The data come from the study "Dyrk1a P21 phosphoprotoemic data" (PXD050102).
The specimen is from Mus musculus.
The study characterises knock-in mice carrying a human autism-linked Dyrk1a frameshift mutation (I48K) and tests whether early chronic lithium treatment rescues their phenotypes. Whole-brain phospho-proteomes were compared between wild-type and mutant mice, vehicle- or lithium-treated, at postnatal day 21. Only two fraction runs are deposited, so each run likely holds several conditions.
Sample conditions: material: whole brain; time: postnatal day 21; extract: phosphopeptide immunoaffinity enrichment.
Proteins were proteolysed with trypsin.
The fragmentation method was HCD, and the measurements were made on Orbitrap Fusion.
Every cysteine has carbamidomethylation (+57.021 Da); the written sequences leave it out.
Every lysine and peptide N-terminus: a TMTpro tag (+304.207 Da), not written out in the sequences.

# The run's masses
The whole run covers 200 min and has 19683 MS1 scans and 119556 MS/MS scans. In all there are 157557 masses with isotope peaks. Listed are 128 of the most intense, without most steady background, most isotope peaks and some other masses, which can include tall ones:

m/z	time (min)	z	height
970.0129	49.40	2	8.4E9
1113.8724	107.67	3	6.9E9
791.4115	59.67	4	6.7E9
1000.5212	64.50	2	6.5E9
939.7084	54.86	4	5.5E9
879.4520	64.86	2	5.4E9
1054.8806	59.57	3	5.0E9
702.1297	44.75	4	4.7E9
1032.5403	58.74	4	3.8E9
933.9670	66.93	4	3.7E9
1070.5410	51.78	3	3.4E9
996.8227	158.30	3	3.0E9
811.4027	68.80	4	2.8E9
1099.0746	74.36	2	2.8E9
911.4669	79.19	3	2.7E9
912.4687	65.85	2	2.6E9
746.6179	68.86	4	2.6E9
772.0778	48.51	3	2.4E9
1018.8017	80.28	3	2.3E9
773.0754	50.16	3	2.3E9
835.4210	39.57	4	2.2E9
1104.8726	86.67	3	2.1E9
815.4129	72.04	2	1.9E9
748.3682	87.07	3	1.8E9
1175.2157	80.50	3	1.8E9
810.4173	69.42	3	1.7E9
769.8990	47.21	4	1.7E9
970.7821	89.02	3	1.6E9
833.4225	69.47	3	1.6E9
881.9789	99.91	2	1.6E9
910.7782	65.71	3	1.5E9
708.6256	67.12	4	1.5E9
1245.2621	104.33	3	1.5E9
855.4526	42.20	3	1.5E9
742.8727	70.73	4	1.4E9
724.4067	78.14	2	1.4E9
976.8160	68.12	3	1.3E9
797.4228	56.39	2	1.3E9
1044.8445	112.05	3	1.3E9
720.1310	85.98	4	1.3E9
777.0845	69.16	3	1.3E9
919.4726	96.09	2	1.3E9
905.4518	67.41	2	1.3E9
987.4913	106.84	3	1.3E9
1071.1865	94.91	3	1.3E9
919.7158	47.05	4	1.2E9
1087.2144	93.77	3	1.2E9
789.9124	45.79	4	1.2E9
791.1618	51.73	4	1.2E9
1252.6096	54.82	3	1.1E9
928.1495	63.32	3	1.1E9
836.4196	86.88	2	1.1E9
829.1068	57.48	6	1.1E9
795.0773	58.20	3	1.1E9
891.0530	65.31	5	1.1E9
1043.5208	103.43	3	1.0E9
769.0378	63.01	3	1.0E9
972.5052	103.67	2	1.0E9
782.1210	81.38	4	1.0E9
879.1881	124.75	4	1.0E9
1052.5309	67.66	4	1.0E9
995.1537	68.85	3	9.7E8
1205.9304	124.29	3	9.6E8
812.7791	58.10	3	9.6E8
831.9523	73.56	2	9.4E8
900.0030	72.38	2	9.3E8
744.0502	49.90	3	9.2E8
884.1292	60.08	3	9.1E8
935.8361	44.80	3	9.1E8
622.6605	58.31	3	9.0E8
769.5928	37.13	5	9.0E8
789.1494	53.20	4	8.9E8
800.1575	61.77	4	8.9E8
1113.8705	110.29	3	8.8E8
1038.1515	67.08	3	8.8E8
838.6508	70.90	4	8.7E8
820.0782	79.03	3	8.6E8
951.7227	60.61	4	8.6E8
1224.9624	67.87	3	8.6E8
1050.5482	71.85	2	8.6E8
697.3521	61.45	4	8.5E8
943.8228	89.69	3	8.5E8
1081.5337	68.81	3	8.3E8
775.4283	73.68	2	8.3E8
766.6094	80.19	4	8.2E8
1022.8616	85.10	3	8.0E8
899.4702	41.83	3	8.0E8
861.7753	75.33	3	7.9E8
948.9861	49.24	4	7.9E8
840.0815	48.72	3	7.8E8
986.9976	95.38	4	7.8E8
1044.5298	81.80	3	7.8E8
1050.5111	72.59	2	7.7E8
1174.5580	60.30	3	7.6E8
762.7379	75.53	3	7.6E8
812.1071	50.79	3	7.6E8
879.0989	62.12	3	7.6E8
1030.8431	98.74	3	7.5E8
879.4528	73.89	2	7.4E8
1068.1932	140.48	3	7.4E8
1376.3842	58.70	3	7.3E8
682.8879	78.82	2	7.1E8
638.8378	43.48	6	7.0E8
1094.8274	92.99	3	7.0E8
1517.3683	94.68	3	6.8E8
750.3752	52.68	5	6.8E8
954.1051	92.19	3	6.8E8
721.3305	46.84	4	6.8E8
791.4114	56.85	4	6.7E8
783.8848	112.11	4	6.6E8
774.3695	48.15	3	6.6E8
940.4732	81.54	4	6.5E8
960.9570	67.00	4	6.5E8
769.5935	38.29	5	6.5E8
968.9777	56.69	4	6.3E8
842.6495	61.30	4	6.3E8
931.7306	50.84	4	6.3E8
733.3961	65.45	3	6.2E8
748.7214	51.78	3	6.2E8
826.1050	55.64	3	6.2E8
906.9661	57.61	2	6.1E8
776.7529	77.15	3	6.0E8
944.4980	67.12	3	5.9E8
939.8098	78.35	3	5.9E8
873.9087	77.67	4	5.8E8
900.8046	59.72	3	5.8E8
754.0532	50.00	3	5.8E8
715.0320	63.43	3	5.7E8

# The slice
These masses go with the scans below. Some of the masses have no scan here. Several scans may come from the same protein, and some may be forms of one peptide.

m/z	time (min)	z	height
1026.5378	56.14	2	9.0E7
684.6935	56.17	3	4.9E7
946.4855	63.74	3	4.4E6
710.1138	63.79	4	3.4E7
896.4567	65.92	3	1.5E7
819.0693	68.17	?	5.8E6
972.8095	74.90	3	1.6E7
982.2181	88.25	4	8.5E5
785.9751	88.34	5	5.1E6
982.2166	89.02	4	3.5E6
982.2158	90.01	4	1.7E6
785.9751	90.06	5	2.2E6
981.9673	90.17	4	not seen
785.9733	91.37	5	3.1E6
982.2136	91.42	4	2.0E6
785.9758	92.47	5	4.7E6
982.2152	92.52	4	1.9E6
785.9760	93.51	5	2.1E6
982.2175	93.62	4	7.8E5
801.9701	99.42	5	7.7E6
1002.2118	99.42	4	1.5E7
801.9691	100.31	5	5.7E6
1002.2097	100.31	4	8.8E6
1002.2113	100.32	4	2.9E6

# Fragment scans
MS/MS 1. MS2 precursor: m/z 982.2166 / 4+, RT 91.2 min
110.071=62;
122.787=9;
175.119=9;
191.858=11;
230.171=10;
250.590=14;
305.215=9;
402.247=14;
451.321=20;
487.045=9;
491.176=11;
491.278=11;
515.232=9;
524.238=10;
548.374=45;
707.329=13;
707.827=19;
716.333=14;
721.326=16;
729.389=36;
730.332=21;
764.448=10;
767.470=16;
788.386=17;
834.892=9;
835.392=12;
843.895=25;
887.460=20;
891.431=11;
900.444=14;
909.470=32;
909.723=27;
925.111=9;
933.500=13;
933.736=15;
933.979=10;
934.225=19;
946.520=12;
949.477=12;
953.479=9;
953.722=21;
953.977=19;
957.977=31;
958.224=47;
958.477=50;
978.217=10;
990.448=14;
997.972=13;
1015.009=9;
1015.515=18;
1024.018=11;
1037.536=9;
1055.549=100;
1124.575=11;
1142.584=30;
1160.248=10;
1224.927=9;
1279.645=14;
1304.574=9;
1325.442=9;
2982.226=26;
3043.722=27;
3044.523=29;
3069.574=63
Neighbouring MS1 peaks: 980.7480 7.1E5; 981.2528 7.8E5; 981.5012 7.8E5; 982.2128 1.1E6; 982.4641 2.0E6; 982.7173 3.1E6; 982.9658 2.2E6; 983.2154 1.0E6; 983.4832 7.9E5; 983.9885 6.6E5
Interpretation: SGHSDS[Phospho]N[Deamidated]GFAGHINLPDLVQQSHSPAGTPTEGLGR
Estimated confidence: strong
Alternative assignments: none close
From: Traf2 and NCK-interacting protein kinase (Tnik, P83510)
Annotated peaks: {"Imm-H": 110.07, "y1": 175.12, "tag ion": 305.22, "y4": 402.25, "b8-H3PO4++": 515.23, "b12-H3PO4++": 721.33, "y7": 729.39, "b5": 788.39, "b14-H3PO4++": 834.89, "b14-H3PO4++ 13C": 835.39, "y9": 887.46, "b15-H3PO4++": 891.43, "y18-NH3++": 909.47, "y20-H2O++": 1015.01, "y20-H2O++ 13C": 1015.52, "y20++": 1024.02, "y11-H2O": 1037.54, "y11": 1055.55, "y12-H2O": 1124.58, "y12": 1142.58, "y13": 1279.65}

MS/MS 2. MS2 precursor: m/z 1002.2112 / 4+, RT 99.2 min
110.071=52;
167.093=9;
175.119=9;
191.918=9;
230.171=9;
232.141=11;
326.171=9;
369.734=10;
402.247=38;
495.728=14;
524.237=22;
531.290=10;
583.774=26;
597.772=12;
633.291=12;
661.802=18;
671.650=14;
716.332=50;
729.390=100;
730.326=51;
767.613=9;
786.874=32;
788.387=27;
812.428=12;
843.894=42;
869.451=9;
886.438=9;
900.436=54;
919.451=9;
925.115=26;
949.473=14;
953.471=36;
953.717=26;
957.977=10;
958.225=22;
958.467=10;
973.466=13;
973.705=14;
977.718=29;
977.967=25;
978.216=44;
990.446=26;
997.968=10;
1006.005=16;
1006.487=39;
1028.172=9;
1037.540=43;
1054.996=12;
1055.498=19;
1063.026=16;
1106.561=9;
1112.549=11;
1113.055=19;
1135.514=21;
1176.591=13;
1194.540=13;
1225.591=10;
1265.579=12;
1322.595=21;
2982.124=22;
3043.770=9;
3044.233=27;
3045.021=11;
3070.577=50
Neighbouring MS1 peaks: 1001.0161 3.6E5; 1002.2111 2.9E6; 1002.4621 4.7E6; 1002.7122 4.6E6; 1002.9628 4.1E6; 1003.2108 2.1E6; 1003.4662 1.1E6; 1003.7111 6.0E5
Compared with scan 1, this peptide measures about 79.98 Da heavier. The peaks in common include that scan's b5, y1, y4 and y7. Shifted by that mass: that scan's y11 to 1135.51.
Interpretation: SGHSDSN[Deamidated]GFAGHINLPDLVQQSHS[Phospho]PAGT[Phospho]PTEGLGR
Estimated confidence: strong
Alternative assignments: none close
From: Traf2 and NCK-interacting protein kinase (Tnik, P83510)
Annotated peaks: {"Imm-H": 110.07, "y1": 175.12, "y2": 232.14, "internal LPD": 326.17, "y4": 402.25, "b7++": 495.73, "b8++": 524.24, "y5": 531.29, "b9++": 597.77, "b10++": 633.29, "b11++": 661.80, "y7": 729.39, "b12++": 730.33, "b13++": 786.87, "b5": 788.39, "y8-H3PO4": 812.43, "b14++": 843.89, "y9-H3PO4": 869.45, "b15++": 900.44, "prec-H3PO4++++": 977.72, "prec-H3PO4++++ 13C": 977.97, "prec-H3PO4++++ 13C2": 978.22, "b7": 990.45, "y11-H3PO4": 1037.54, "y20-H3PO4++": 1055.00, "y20-H3PO4++ 13C": 1055.50, "b18++": 1063.03, "b19++": 1112.55, "b19++ 13C": 1113.06, "y11": 1135.51, "b20++": 1176.59, "b9": 1194.54, "b10": 1265.58, "b11": 1322.60}

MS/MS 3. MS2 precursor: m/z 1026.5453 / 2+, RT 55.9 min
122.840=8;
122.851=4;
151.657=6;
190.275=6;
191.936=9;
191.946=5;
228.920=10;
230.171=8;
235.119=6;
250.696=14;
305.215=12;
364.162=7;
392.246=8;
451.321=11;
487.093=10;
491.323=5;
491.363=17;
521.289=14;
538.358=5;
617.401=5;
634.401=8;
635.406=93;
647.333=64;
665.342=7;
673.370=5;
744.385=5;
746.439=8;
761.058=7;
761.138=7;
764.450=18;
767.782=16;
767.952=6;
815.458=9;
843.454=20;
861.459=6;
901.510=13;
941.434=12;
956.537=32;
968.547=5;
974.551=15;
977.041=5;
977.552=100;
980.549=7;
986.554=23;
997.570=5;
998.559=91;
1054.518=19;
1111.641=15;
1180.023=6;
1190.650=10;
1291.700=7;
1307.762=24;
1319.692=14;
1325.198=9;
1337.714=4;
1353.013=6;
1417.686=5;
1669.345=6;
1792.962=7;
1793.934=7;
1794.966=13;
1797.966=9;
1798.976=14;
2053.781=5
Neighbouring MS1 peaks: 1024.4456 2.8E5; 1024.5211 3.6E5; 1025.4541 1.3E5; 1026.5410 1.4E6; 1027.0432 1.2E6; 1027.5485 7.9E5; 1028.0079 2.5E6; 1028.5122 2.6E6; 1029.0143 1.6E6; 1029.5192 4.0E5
Interpretation: SEGS[Phospho]PVLPHEPSK
Estimated confidence: very strong
Alternative assignments: none close
From: Traf2 and NCK-interacting protein kinase (Tnik, P83510)
Annotated peaks: {"internal PH": 235.12, "tag ion": 305.22, "internal PHE": 364.16, "b1": 392.25, "y1": 451.32, "b2": 521.29, "y2": 538.36, "y3-H2O": 617.40, "y3": 635.41, "b4-H3PO4": 647.33, "internal PVLPHE": 673.37, "b5-H3PO4": 744.39, "y4-H2O": 746.44, "y4": 764.45, "b6-H3PO4": 843.45, "y5": 901.51, "b6": 941.43, "b7-H3PO4": 956.54, "prec-H3PO4++": 977.55, "y6-H2O": 980.55, "y6": 998.56, "b7": 1054.52, "y7": 1111.64, "b9-H3PO4": 1190.65, "y9": 1307.76, "b10-H3PO4": 1319.69, "b10": 1417.69}

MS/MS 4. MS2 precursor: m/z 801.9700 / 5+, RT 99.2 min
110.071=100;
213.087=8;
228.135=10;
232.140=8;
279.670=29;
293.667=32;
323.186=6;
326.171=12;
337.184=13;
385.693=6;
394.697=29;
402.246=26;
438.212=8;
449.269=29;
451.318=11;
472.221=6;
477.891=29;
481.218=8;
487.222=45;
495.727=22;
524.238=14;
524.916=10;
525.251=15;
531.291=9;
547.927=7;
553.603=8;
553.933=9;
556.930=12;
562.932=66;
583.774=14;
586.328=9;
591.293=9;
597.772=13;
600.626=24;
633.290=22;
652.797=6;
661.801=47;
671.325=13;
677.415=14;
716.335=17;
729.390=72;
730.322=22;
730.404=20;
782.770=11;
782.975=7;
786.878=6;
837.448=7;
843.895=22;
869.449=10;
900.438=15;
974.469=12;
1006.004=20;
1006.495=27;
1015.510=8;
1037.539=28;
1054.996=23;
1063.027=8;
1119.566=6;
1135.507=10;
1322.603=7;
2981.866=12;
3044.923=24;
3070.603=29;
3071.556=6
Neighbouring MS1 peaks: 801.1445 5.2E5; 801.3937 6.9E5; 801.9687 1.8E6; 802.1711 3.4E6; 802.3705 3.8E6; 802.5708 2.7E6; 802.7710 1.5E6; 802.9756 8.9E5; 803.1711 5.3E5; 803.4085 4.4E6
The same neutral mass as scan 2, at another charge and at about the same time. A modification may sit on another residue here, which would move the fragments between the two sites. Recurring here: scan 2's b14++, b15++, b18++, y2, y4, y5, y7 and y11.
Interpretation: SGHSDSN[Deamidated]GFAGHINLPDLVQQS[Phospho]HSPAGT[Phospho]PTEGLGR
Estimated confidence: strong
Alternative assignments: none close
From: Traf2 and NCK-interacting protein kinase (Tnik, P83510)
Annotated peaks: {"Imm-H": 110.07, "internal PD": 213.09, "internal IN": 228.14, "y2": 232.14, "b3++": 293.67, "internal LPD": 326.17, "b4++": 337.18, "b5-H2O++": 385.69, "b5++": 394.70, "y4": 402.25, "b6++": 438.21, "b2": 449.27, "b12+++": 487.22, "b7++": 495.73, "b8++": 524.24, "b13+++": 524.92, "b13+++ 13C": 525.25, "y5": 531.29, "b14+++": 562.93, "b3": 586.33, "b9++": 597.77, "b15+++": 600.63, "b10++": 633.29, "b11-H2O++": 652.80, "b11++": 661.80, "b17+++": 671.33, "y7": 729.39, "b13++": 786.88, "b14++": 843.90, "y9-H3PO4": 869.45, "b15++": 900.44, "y11-H3PO4": 1037.54, "y20-H3PO4++": 1055.00, "b18++": 1063.03, "y11": 1135.51, "b11": 1322.60}

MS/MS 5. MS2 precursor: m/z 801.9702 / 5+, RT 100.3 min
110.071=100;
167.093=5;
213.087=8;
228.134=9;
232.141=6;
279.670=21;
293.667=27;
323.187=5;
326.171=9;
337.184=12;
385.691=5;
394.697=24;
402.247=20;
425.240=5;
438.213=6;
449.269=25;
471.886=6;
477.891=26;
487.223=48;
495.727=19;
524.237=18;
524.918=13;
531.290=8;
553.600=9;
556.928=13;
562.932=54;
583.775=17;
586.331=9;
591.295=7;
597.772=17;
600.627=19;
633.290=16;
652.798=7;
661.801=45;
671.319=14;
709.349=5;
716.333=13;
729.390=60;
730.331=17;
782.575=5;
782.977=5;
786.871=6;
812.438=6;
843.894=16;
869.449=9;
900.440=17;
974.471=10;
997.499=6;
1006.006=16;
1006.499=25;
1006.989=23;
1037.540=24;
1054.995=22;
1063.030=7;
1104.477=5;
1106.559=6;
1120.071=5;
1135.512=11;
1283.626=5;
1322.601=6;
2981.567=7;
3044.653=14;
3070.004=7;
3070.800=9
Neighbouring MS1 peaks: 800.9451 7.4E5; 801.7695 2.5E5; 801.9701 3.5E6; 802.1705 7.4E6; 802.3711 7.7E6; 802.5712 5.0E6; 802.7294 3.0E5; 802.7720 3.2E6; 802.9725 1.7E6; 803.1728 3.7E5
The same precursor as scan 4. A modification may sit on another residue here, which would move the fragments between the two sites. Shared peaks include that scan's b15++, b15+++, b17+++, y2, y4, y5, y7 and y11.
Interpretation: SGHSDSN[Deamidated]GFAGHINLPDLVQQSHS[Phospho]PAGT[Phospho]PTEGLGR
Estimated confidence: strong
Alternative assignments: none close
From: Traf2 and NCK-interacting protein kinase (Tnik, P83510)
Annotated peaks: {"Imm-H": 110.07, "internal PD": 213.09, "internal IN": 228.13, "y2": 232.14, "b3++": 293.67, "internal LPD": 326.17, "b4++": 337.18, "b5-H2O++": 385.69, "b5++": 394.70, "y4": 402.25, "internal PDLV": 425.24, "b6++": 438.21, "b2": 449.27, "b12+++": 487.22, "b7++": 495.73, "b8++": 524.24, "b13+++": 524.92, "y5": 531.29, "b14+++": 562.93, "b3": 586.33, "b9++": 597.77, "b15+++": 600.63, "b10++": 633.29, "b11-H2O++": 652.80, "b11++": 661.80, "b17+++": 671.32, "y7": 729.39, "b12++": 730.33, "b13++": 786.87, "b14++": 843.89, "y9-H3PO4": 869.45, "b15++": 900.44, "y11-H3PO4": 1037.54, "y20-H3PO4++": 1055.00, "y11": 1135.51, "b11": 1322.60}

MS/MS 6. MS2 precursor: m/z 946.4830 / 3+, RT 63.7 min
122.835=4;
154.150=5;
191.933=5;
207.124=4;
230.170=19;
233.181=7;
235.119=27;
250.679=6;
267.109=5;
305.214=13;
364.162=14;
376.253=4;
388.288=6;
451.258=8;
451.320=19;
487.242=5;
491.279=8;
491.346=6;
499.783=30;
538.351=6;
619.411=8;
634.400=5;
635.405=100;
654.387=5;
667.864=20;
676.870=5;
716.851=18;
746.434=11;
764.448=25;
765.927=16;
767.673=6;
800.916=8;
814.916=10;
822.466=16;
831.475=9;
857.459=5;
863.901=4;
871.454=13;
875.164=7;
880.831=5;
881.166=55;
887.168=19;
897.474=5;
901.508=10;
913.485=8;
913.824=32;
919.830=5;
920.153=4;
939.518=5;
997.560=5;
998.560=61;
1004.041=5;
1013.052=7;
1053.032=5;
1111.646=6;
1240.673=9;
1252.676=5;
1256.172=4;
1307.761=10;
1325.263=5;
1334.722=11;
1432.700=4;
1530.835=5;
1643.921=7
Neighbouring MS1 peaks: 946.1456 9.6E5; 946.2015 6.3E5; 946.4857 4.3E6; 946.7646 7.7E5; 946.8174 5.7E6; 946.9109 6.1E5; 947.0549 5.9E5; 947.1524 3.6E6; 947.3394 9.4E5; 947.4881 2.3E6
Against scan 3, the neutral mass is about 785.35 Da heavier. Shared peaks include scan 3's y1, y2, y3, y4, y5, y6, y7 and y9.
Interpretation: AN[Deamidated]S[Phospho]KS[Phospho]EGSPVLPHEPSK
Estimated confidence: strong
Alternative assignments: none close
From: Traf2 and NCK-interacting protein kinase (Tnik, P83510)
Annotated peaks: {"internal PH-CO": 207.12, "internal PH": 235.12, "internal HE": 267.11, "tag ion": 305.21, "internal PHE": 364.16, "b1": 376.25, "y5++": 451.26, "y1": 451.32, "b2": 491.28, "y6++": 499.78, "y2": 538.35, "y3": 635.41, "y9++": 654.39, "b8-H3PO4++": 716.85, "y4-H2O": 746.43, "y4": 764.45, "b10-H3PO4++": 814.92, "b10++": 863.90, "b11-H3PO4++": 871.45, "y5": 901.51, "prec-H3PO4+++": 913.82, "y6": 998.56, "b14-H3PO4++": 1053.03, "y7": 1111.65, "y9": 1307.76, "b8-H3PO4": 1432.70}

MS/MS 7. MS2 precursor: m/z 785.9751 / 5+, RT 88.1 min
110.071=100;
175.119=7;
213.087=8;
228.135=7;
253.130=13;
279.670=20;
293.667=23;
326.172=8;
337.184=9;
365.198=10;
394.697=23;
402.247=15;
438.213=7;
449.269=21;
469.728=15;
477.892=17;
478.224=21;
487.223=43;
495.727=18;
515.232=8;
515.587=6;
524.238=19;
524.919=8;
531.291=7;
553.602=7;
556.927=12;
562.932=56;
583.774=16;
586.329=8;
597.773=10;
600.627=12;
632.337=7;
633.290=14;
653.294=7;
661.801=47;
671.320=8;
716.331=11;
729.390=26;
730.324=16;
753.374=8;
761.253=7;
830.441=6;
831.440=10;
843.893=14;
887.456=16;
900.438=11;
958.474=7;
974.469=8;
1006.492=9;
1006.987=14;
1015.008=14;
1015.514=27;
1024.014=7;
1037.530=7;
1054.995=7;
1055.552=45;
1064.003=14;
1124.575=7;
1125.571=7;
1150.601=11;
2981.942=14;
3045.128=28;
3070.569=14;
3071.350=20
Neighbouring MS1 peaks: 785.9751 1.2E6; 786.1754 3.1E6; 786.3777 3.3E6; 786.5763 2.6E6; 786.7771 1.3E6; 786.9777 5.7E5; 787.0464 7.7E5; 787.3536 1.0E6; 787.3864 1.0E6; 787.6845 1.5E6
The same neutral mass as scan 1, at another charge, but 3 min earlier. A modification may sit on another residue here, which would move the fragments between the two sites. Recurring here: that scan's y1, y4, y7, y9 and y11.
Interpretation: SGHSDSN[Deamidated]GFAGHINLPDLVQQS[Phospho]HSPAGTPTEGLGR
Estimated confidence: strong
Alternative assignments: none close
From: Traf2 and NCK-interacting protein kinase (Tnik, P83510)
Annotated peaks: {"Imm-H": 110.07, "y1": 175.12, "internal PD": 213.09, "internal IN": 228.14, "b3++": 293.67, "internal LPD": 326.17, "b4++": 337.18, "y7++": 365.20, "b5++": 394.70, "y4": 402.25, "b6++": 438.21, "b2": 449.27, "b12+++": 487.22, "b7++": 495.73, "b8-H2O++": 515.23, "b8++": 524.24, "b13+++": 524.92, "y5": 531.29, "b14+++": 562.93, "b3": 586.33, "b9++": 597.77, "b15+++": 600.63, "y6": 632.34, "b10++": 633.29, "b11-NH3++": 653.29, "b11++": 661.80, "b17+++": 671.32, "y7": 729.39, "y8": 830.44, "b14++": 843.89, "y9": 887.46, "b15++": 900.44, "y20-H3PO4++": 1015.01, "y20-H3PO4++ 13C": 1015.51, "y11-H2O": 1037.53, "y20-H2O++": 1055.00, "y11": 1055.55, "y20++": 1064.00, "y12-H2O": 1124.58, "y12-H2O 13C": 1125.57}

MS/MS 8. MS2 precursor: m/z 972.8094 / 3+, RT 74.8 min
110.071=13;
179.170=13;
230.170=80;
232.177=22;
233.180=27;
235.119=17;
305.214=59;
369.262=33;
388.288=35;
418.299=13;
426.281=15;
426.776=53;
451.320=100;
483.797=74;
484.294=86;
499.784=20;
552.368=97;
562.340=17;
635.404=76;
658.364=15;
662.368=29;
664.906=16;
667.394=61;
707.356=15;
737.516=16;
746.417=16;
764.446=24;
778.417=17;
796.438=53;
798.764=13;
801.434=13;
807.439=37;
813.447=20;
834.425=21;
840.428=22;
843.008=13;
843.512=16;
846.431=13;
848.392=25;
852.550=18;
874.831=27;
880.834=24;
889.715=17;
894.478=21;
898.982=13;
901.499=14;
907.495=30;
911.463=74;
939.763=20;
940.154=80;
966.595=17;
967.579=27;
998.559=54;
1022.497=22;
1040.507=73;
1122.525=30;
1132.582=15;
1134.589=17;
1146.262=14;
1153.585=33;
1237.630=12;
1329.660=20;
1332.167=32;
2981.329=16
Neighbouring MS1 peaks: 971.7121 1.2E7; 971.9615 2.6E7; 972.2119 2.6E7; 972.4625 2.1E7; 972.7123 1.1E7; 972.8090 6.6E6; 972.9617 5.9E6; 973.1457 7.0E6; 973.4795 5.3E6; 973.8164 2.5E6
Compared with scan 6, the neutral mass is about 78.98 Da heavier. Shared peaks include that scan's y1, y3, y4, y5, y6 and y6++.
Interpretation: ANS[Phospho]KS[Phospho]EGS[Phospho]PVLPHEPSK
Estimated confidence: moderate
Alternative assignments: none close
From: Traf2 and NCK-interacting protein kinase (Tnik, P83510), if the peptide is right
Annotated peaks: {"Imm-H": 110.07, "tag ion": 305.21, "y1": 451.32, "y6++": 499.78, "y3": 635.40, "y4": 764.45, "y5": 901.50, "prec-H3PO4+++": 940.15, "y6": 998.56}

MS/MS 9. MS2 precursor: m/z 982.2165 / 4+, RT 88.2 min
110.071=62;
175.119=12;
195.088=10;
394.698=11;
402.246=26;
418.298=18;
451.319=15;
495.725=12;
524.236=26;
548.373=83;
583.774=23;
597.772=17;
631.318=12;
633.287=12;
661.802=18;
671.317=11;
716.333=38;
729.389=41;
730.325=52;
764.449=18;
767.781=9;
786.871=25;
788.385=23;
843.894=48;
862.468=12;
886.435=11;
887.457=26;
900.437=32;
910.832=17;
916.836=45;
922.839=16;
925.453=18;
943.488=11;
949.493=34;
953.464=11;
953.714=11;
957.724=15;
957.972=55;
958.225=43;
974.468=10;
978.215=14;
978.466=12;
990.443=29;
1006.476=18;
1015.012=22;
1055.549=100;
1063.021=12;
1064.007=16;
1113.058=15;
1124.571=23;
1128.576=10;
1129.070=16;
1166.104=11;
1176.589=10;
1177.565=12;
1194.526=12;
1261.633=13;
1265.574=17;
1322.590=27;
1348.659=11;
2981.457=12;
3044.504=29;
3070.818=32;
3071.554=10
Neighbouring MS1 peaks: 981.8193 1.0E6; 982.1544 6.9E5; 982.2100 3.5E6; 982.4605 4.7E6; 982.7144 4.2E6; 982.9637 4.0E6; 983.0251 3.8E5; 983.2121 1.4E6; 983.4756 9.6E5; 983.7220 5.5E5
Same precursor as scan 1, but 3 min earlier. A modification may sit on another residue here, which would move the fragments between the two sites. Shared peaks include that scan's b5, y1, y4, y7, y9 and y11.
Interpretation: SGHSDSN[Deamidated]GFAGHINLPDLVQQSHS[Phospho]PAGTPTEGLGR
Estimated confidence: strong
Alternative assignments: none close
From: Traf2 and NCK-interacting protein kinase (Tnik, P83510)
Annotated peaks: {"Imm-H": 110.07, "y1": 175.12, "internal GH": 195.09, "b5++": 394.70, "y4": 402.25, "b7++": 495.73, "b8++": 524.24, "b9++": 597.77, "y13-H3PO4++": 631.32, "b10++": 633.29, "b11++": 661.80, "b17+++": 671.32, "y7": 729.39, "b12++": 730.33, "b13++": 786.87, "b5": 788.39, "b14++": 843.89, "y9": 887.46, "b15++": 900.44, "prec-H3PO4++++": 957.72, "prec-H3PO4++++ 13C": 957.97, "prec-H3PO4++++ 13C2": 958.23, "b7": 990.44, "b17++": 1006.48, "y20-H3PO4++": 1015.01, "y11": 1055.55, "b18++": 1063.02, "y20++": 1064.01, "y12-H3PO4": 1124.57, "y22-H3PO4++": 1128.58, "y22-H3PO4++ 13C": 1129.07, "b20++": 1176.59, "y22++": 1177.57, "b9": 1194.53, "y13-H3PO4": 1261.63, "b10": 1265.57, "b11": 1322.59, "y14-H3PO4": 1348.66}

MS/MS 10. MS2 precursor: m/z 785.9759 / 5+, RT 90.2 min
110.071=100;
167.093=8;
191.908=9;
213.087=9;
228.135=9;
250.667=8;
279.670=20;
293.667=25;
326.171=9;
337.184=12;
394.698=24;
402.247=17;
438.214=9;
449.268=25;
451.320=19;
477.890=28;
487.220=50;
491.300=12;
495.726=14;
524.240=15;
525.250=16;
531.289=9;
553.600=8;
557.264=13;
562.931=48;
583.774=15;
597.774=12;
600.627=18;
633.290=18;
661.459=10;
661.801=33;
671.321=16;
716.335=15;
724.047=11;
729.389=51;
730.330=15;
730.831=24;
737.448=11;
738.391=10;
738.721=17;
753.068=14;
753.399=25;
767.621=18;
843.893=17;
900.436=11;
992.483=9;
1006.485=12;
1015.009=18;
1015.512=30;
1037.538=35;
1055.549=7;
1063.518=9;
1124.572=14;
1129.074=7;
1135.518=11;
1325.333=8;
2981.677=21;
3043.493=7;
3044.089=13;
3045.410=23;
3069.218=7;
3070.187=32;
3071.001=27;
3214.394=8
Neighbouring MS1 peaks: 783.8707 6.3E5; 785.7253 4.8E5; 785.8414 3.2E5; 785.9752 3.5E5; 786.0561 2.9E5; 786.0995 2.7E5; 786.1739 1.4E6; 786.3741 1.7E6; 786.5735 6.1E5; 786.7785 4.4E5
Same precursor as scan 7, but 2 min later. A modification may sit on another residue here, which would move the fragments between the two sites. Shared peaks include scan 7's b14++, b14+++, b15++, b15+++, b17+++, y4, y5 and y7.
Interpretation: SGHSDSN[Deamidated]GFAGHINLPDLVQQSHSPAGT[Phospho]PTEGLGR
Estimated confidence: strong
Alternative assignments: none close
From: Traf2 and NCK-interacting protein kinase (Tnik, P83510)
Annotated peaks: {"Imm-H": 110.07, "internal PD": 213.09, "internal IN": 228.14, "b3++": 293.67, "internal LPD": 326.17, "b4++": 337.18, "b5++": 394.70, "y4": 402.25, "b6++": 438.21, "b2": 449.27, "b12+++": 487.22, "b7++": 495.73, "b8++": 524.24, "y5": 531.29, "b14+++": 562.93, "b9++": 597.77, "b15+++": 600.63, "b10++": 633.29, "b11++": 661.80, "b17+++": 671.32, "y7": 729.39, "b12++": 730.33, "b12++ 13C": 730.83, "b14++": 843.89, "b15++": 900.44, "b17++": 1006.49, "y20-H3PO4++": 1015.01, "y20-H3PO4++ 13C": 1015.51, "y11-H3PO4": 1037.54, "y12-H3PO4": 1124.57, "y11": 1135.52}

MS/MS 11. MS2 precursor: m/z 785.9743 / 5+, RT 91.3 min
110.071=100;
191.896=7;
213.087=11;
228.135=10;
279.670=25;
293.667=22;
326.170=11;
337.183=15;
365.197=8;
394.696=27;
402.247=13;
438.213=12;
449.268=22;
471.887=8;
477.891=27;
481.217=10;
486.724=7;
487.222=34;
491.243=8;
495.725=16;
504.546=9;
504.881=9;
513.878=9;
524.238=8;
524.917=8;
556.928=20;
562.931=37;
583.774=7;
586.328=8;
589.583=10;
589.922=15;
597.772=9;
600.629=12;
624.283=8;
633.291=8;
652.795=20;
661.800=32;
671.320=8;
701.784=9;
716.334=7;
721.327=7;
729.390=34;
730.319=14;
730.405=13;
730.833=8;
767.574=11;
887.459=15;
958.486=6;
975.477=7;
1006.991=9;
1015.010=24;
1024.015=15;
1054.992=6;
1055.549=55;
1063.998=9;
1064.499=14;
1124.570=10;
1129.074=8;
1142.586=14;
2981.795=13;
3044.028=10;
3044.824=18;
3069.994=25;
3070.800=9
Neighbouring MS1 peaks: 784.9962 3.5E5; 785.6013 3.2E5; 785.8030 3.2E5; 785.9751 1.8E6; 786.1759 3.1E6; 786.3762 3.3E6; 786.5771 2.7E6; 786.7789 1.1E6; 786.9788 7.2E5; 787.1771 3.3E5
Same neutral mass as scan 9, in a different charge state, but 3 min later. A modification may sit on another residue here, which would move the fragments between the two sites. Shared peaks include that scan's b5++, y4, y7, y9 and y11.
Interpretation: SGHSDS[Phospho]N[Deamidated]GFAGHINLPDLVQQSHSPAGTPTEGLGR
Estimated confidence: strong
Alternative assignments: none close
From: Traf2 and NCK-interacting protein kinase (Tnik, P83510)
Annotated peaks: {"Imm-H": 110.07, "internal PD": 213.09, "internal IN": 228.14, "b3++": 293.67, "internal LPD": 326.17, "b4++": 337.18, "y7++": 365.20, "b5++": 394.70, "y4": 402.25, "b2": 449.27, "internal QQSH": 481.22, "b7-H3PO4++": 486.72, "b12+++": 513.88, "b3": 586.33, "b14+++": 589.58, "b14+++ 13C": 589.92, "b10-H3PO4++": 624.28, "b11-H3PO4++": 652.80, "b11++": 701.78, "b12-H3PO4++": 721.33, "y7": 729.39, "y9": 887.46, "y20-H2O++": 1015.01, "y20++": 1024.02, "y11": 1055.55, "y12-H2O": 1124.57, "y22-NH3++": 1129.07, "y12": 1142.59}

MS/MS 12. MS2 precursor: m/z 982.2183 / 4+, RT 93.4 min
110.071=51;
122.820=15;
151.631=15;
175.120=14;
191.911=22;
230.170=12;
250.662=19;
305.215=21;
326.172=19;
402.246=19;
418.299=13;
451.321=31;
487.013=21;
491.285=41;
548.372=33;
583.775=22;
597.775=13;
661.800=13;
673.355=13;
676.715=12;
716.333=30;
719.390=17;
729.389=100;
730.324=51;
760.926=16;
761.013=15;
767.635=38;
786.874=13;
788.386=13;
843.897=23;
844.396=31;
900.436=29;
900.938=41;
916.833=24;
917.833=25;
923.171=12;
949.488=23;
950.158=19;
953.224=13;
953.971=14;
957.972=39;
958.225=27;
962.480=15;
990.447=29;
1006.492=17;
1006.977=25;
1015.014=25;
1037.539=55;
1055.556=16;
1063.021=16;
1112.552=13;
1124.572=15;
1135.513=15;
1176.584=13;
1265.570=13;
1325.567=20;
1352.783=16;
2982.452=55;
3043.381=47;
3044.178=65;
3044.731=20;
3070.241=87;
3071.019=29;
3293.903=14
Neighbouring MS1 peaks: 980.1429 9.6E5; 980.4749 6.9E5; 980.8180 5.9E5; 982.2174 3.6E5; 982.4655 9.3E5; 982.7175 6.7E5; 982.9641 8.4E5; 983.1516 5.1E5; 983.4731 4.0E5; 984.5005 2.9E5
Same neutral mass as scan 10, at another charge, but 3 min later. A modification may sit on another residue here, which would move the fragments between the two sites. Recurring here: scan 10's b9++, b11++, b12++, b14++, b15++, y4 and y7.
Interpretation: SGHSDSN[Deamidated]GFAGHINLPDLVQQSHS[Phospho]PAGTPTEGLGR
Estimated confidence: strong
Alternative assignments: none close
From: Traf2 and NCK-interacting protein kinase (Tnik, P83510)
Annotated peaks: {"Imm-H": 110.07, "y1": 175.12, "tag ion": 305.22, "internal LPD": 326.17, "y4": 402.25, "b9++": 597.78, "b11++": 661.80, "b4": 673.36, "y7": 729.39, "b12++": 730.32, "b13++": 786.87, "b5": 788.39, "b14++": 843.90, "b14++ 13C": 844.40, "b15++": 900.44, "b15++ 13C": 900.94, "y18++": 957.97, "b7": 990.45, "y20-H3PO4++": 1015.01, "y11-H2O": 1037.54, "y11": 1055.56, "b18++": 1063.02, "b19++": 1112.55, "y12-H3PO4": 1124.57, "b20++": 1176.58, "b10": 1265.57}

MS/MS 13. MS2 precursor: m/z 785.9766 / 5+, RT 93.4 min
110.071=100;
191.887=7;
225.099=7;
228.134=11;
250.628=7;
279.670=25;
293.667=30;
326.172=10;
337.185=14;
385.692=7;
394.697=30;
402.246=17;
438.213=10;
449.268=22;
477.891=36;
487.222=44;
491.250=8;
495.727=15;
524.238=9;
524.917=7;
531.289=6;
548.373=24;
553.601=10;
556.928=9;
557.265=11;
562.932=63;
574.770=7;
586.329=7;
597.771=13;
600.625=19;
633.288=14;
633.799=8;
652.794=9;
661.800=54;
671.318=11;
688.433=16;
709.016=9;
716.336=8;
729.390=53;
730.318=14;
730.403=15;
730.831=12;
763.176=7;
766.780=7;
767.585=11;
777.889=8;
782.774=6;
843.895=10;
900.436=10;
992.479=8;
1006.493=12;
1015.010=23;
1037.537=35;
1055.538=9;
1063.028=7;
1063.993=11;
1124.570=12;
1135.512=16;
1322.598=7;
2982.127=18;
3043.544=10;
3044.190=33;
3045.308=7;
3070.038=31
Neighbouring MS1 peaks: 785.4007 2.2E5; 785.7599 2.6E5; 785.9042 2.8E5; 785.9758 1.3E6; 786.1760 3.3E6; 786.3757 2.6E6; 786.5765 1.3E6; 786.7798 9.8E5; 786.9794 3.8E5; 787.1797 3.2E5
Same neutral mass as scan 12, at another charge and at about the same time. A modification may sit on another residue here, which would move the fragments between the two sites. Shared peaks include that scan's b9++, b11++, b14++, b15++, b18++, y4 and y7.
Interpretation: SGHSDSN[Deamidated]GFAGHINLPDLVQQSHSPAGT[Phospho]PTEGLGR
Estimated confidence: strong
Alternative assignments: none close
From: Traf2 and NCK-interacting protein kinase (Tnik, P83510)
Annotated peaks: {"Imm-H": 110.07, "internal HS": 225.10, "internal IN": 228.13, "b3++": 293.67, "internal LPD": 326.17, "b4++": 337.19, "b5-H2O++": 385.69, "b5++": 394.70, "y4": 402.25, "b6++": 438.21, "b2": 449.27, "b12+++": 487.22, "b7++": 495.73, "b8++": 524.24, "b13+++": 524.92, "y5": 531.29, "b14+++": 562.93, "b3": 586.33, "b9++": 597.77, "b15+++": 600.63, "b10++": 633.29, "b11-H2O++": 652.79, "b11++": 661.80, "b17+++": 671.32, "b18+++": 709.02, "y7": 729.39, "b14++": 843.90, "b15++": 900.44, "y20-H3PO4++": 1015.01, "y11-H3PO4": 1037.54, "b18++": 1063.03, "y20++": 1063.99, "y12-H3PO4": 1124.57, "y11": 1135.51, "b11": 1322.60}

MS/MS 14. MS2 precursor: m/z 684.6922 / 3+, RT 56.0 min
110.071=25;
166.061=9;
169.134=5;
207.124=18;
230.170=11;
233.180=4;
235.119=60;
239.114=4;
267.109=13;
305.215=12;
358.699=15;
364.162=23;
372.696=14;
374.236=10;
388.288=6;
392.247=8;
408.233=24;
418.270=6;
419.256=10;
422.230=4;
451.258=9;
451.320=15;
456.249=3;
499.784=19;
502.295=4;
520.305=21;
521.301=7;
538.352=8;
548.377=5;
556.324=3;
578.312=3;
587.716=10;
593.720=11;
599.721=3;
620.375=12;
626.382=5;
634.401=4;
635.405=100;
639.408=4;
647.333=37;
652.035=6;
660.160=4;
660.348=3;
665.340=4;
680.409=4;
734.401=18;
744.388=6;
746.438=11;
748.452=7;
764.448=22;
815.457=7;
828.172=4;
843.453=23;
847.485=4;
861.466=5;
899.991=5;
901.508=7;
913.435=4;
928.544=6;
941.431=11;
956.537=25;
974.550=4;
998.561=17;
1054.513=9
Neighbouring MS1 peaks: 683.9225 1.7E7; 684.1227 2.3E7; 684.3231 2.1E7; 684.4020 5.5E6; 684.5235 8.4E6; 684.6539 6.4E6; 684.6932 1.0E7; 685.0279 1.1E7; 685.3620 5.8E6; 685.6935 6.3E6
Same neutral mass as scan 3, at another charge and at about the same time. The peaks in common include that scan's b6, b7, y1, y2, y3, y4, y5 and y6.
Interpretation: SEGS[Phospho]PVLPHEPSK
Estimated confidence: very strong
Alternative assignments: none close
From: Traf2 and NCK-interacting protein kinase (Tnik, P83510)
Annotated peaks: {"Imm-H": 110.07, "internal PH-CO": 207.12, "internal PH": 235.12, "internal HE-CO": 239.11, "internal HE": 267.11, "tag ion": 305.22, "internal PHE": 364.16, "b1": 392.25, "y5++": 451.26, "y1": 451.32, "y6++": 499.78, "y2": 538.35, "y7++": 556.32, "b3": 578.31, "y3": 635.41, "b4-H3PO4": 647.33, "prec-H3PO4+++": 652.04, "b10-H3PO4++": 660.35, "b5-H3PO4": 744.39, "y4-H2O": 746.44, "y4": 764.45, "b6-H3PO4": 843.45, "y5": 901.51, "a6": 913.44, "b6": 941.43, "b7-H3PO4": 956.54, "y6": 998.56, "b7": 1054.51}

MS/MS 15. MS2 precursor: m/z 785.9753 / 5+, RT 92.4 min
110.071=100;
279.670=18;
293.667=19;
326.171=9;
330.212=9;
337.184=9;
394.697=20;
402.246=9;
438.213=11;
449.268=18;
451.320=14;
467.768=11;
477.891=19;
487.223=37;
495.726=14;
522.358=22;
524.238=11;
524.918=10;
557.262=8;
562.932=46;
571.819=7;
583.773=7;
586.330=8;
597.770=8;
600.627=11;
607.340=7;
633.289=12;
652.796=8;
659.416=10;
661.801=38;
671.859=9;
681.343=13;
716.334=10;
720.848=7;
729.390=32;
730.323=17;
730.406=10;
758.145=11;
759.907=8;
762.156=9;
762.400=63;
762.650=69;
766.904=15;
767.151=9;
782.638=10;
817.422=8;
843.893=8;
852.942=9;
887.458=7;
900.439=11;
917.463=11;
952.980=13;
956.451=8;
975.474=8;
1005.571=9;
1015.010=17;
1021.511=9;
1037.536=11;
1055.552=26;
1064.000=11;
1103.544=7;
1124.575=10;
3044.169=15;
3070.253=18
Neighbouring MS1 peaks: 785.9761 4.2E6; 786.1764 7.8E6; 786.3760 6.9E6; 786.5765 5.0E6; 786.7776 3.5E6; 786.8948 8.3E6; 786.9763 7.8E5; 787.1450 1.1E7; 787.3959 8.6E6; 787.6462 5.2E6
The same precursor as scan 7, but 4 min later. A modification may sit on another residue here, which would move the fragments between the two sites. Shared peaks include that scan's b14+++, b15++, b15+++, y4, y7, y9, y11 and y20++.
Interpretation: SGHSDSN[Deamidated]GFAGHINLPDLVQQSHS[Phospho]PAGTPTEGLGR
Estimated confidence: strong
Alternative assignments: none close
From: Traf2 and NCK-interacting protein kinase (Tnik, P83510)
Annotated peaks: {"Imm-H": 110.07, "b3++": 293.67, "internal LPD": 326.17, "b4++": 337.18, "b5++": 394.70, "y4": 402.25, "b6++": 438.21, "b2": 449.27, "b12+++": 487.22, "b7++": 495.73, "b8++": 524.24, "b13+++": 524.92, "b14+++": 562.93, "b3": 586.33, "b9++": 597.77, "b15+++": 600.63, "b10++": 633.29, "b11-H2O++": 652.80, "b11++": 661.80, "y7": 729.39, "b14++": 843.89, "y9": 887.46, "b15++": 900.44, "y20-H3PO4++": 1015.01, "y11-H2O": 1037.54, "y11": 1055.55, "y20++": 1064.00, "b19-H2O++": 1103.54, "y12-H3PO4": 1124.58}

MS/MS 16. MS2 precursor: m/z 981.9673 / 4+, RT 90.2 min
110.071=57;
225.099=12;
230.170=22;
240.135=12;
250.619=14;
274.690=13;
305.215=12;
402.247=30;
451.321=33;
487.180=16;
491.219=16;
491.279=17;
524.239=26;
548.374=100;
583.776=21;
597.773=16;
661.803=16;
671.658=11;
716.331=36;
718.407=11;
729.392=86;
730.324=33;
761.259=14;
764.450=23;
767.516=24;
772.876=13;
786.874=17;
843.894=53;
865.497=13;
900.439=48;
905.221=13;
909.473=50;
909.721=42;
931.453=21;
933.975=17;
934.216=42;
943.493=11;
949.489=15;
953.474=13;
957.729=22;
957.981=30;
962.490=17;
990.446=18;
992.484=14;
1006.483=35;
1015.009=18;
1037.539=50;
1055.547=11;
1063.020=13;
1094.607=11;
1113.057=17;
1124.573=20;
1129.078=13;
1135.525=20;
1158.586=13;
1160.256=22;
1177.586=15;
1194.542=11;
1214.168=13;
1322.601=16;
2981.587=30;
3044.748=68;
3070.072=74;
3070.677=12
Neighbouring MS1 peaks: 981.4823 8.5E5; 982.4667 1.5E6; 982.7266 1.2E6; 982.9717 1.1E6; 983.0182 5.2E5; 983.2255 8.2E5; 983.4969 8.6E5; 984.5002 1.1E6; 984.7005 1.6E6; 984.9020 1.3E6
Relative to scan 10, this peptide measures about 1.00 Da lighter. Shared peaks include scan 10's y4, y7 and y11.
Interpretation: SGHSDSNGFAGHINLPDLVQQSHSPAGT[Phospho]PTEGLGR
Estimated confidence: weak
Alternative assignments: SGHSDSNGFAGHINLPDLVQQSHS[Phospho]PAGTPTEGLGR (very weak)
From: Traf2 and NCK-interacting protein kinase (Tnik, P83510), if the peptide is right
Annotated peaks for the leading candidate: {"Imm-H": 110.07, "tag ion": 305.22, "y4": 402.25, "y7": 729.39, "y19-H2O++": 1006.48, "y20-H3PO4++": 1015.01, "y11-H3PO4": 1037.54, "y12-H3PO4": 1124.57, "y11": 1135.53}

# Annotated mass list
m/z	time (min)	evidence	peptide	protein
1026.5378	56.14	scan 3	SEGS[Phospho]PVLPHEPSK	Tnik
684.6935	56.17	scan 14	SEGS[Phospho]PVLPHEPSK	Tnik
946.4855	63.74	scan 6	AN[Deamidated]S[Phospho]KS[Phospho]EGSPVLPHEPSK	Tnik
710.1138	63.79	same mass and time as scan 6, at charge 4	AN[Deamidated]S[Phospho]KS[Phospho]EGSPVLPHEPSK	Tnik
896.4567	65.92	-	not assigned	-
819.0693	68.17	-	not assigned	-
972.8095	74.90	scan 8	ANS[Phospho]KS[Phospho]EGS[Phospho]PVLPHEPSK (uncertain)	Tnik, if the peptide is right
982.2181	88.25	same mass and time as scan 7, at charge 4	SGHSDSN[Deamidated]GFAGHINLPDLVQQS[Phospho]HSPAGTPTEGLGR	Tnik
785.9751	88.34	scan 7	SGHSDSN[Deamidated]GFAGHINLPDLVQQS[Phospho]HSPAGTPTEGLGR	Tnik
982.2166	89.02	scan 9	SGHSDSN[Deamidated]GFAGHINLPDLVQQSHS[Phospho]PAGTPTEGLGR	Tnik
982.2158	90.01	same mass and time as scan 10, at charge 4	SGHSDSN[Deamidated]GFAGHINLPDLVQQSHSPAGT[Phospho]PTEGLGR	Tnik
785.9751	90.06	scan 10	SGHSDSN[Deamidated]GFAGHINLPDLVQQSHSPAGT[Phospho]PTEGLGR	Tnik
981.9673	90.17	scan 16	SGHSDSNGFAGHINLPDLVQQSHSPAGT[Phospho]PTEGLGR (uncertain)	Tnik, if the peptide is right
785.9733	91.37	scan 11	SGHSDS[Phospho]N[Deamidated]GFAGHINLPDLVQQSHSPAGTPTEGLGR	Tnik
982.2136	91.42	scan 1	SGHSDS[Phospho]N[Deamidated]GFAGHINLPDLVQQSHSPAGTPTEGLGR	Tnik
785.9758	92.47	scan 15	SGHSDSN[Deamidated]GFAGHINLPDLVQQSHS[Phospho]PAGTPTEGLGR	Tnik
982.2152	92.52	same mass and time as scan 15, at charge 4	SGHSDSN[Deamidated]GFAGHINLPDLVQQSHS[Phospho]PAGTPTEGLGR	Tnik
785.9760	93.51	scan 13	SGHSDSN[Deamidated]GFAGHINLPDLVQQSHSPAGT[Phospho]PTEGLGR	Tnik
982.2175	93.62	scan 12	SGHSDSN[Deamidated]GFAGHINLPDLVQQSHS[Phospho]PAGTPTEGLGR	Tnik
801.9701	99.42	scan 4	SGHSDSN[Deamidated]GFAGHINLPDLVQQS[Phospho]HSPAGT[Phospho]PTEGLGR	Tnik
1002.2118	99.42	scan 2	SGHSDSN[Deamidated]GFAGHINLPDLVQQSHS[Phospho]PAGT[Phospho]PTEGLGR	Tnik
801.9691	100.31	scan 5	SGHSDSN[Deamidated]GFAGHINLPDLVQQSHS[Phospho]PAGT[Phospho]PTEGLGR	Tnik
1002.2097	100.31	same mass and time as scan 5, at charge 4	SGHSDSN[Deamidated]GFAGHINLPDLVQQSHS[Phospho]PAGT[Phospho]PTEGLGR	Tnik
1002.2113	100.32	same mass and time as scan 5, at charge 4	SGHSDSN[Deamidated]GFAGHINLPDLVQQSHS[Phospho]PAGT[Phospho]PTEGLGR	Tnik

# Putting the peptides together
- Scans 1, 2, 3, 4, 5, 6, 7, 9, 10, 11, 12, 13, 14 and 15: 3 peptides of Traf2 and NCK-interacting protein kinase (Tnik, P83510). These scans cover residues 733-749 and 878-912 of its 1323 residues. Scans 8 and 16 may belong here too.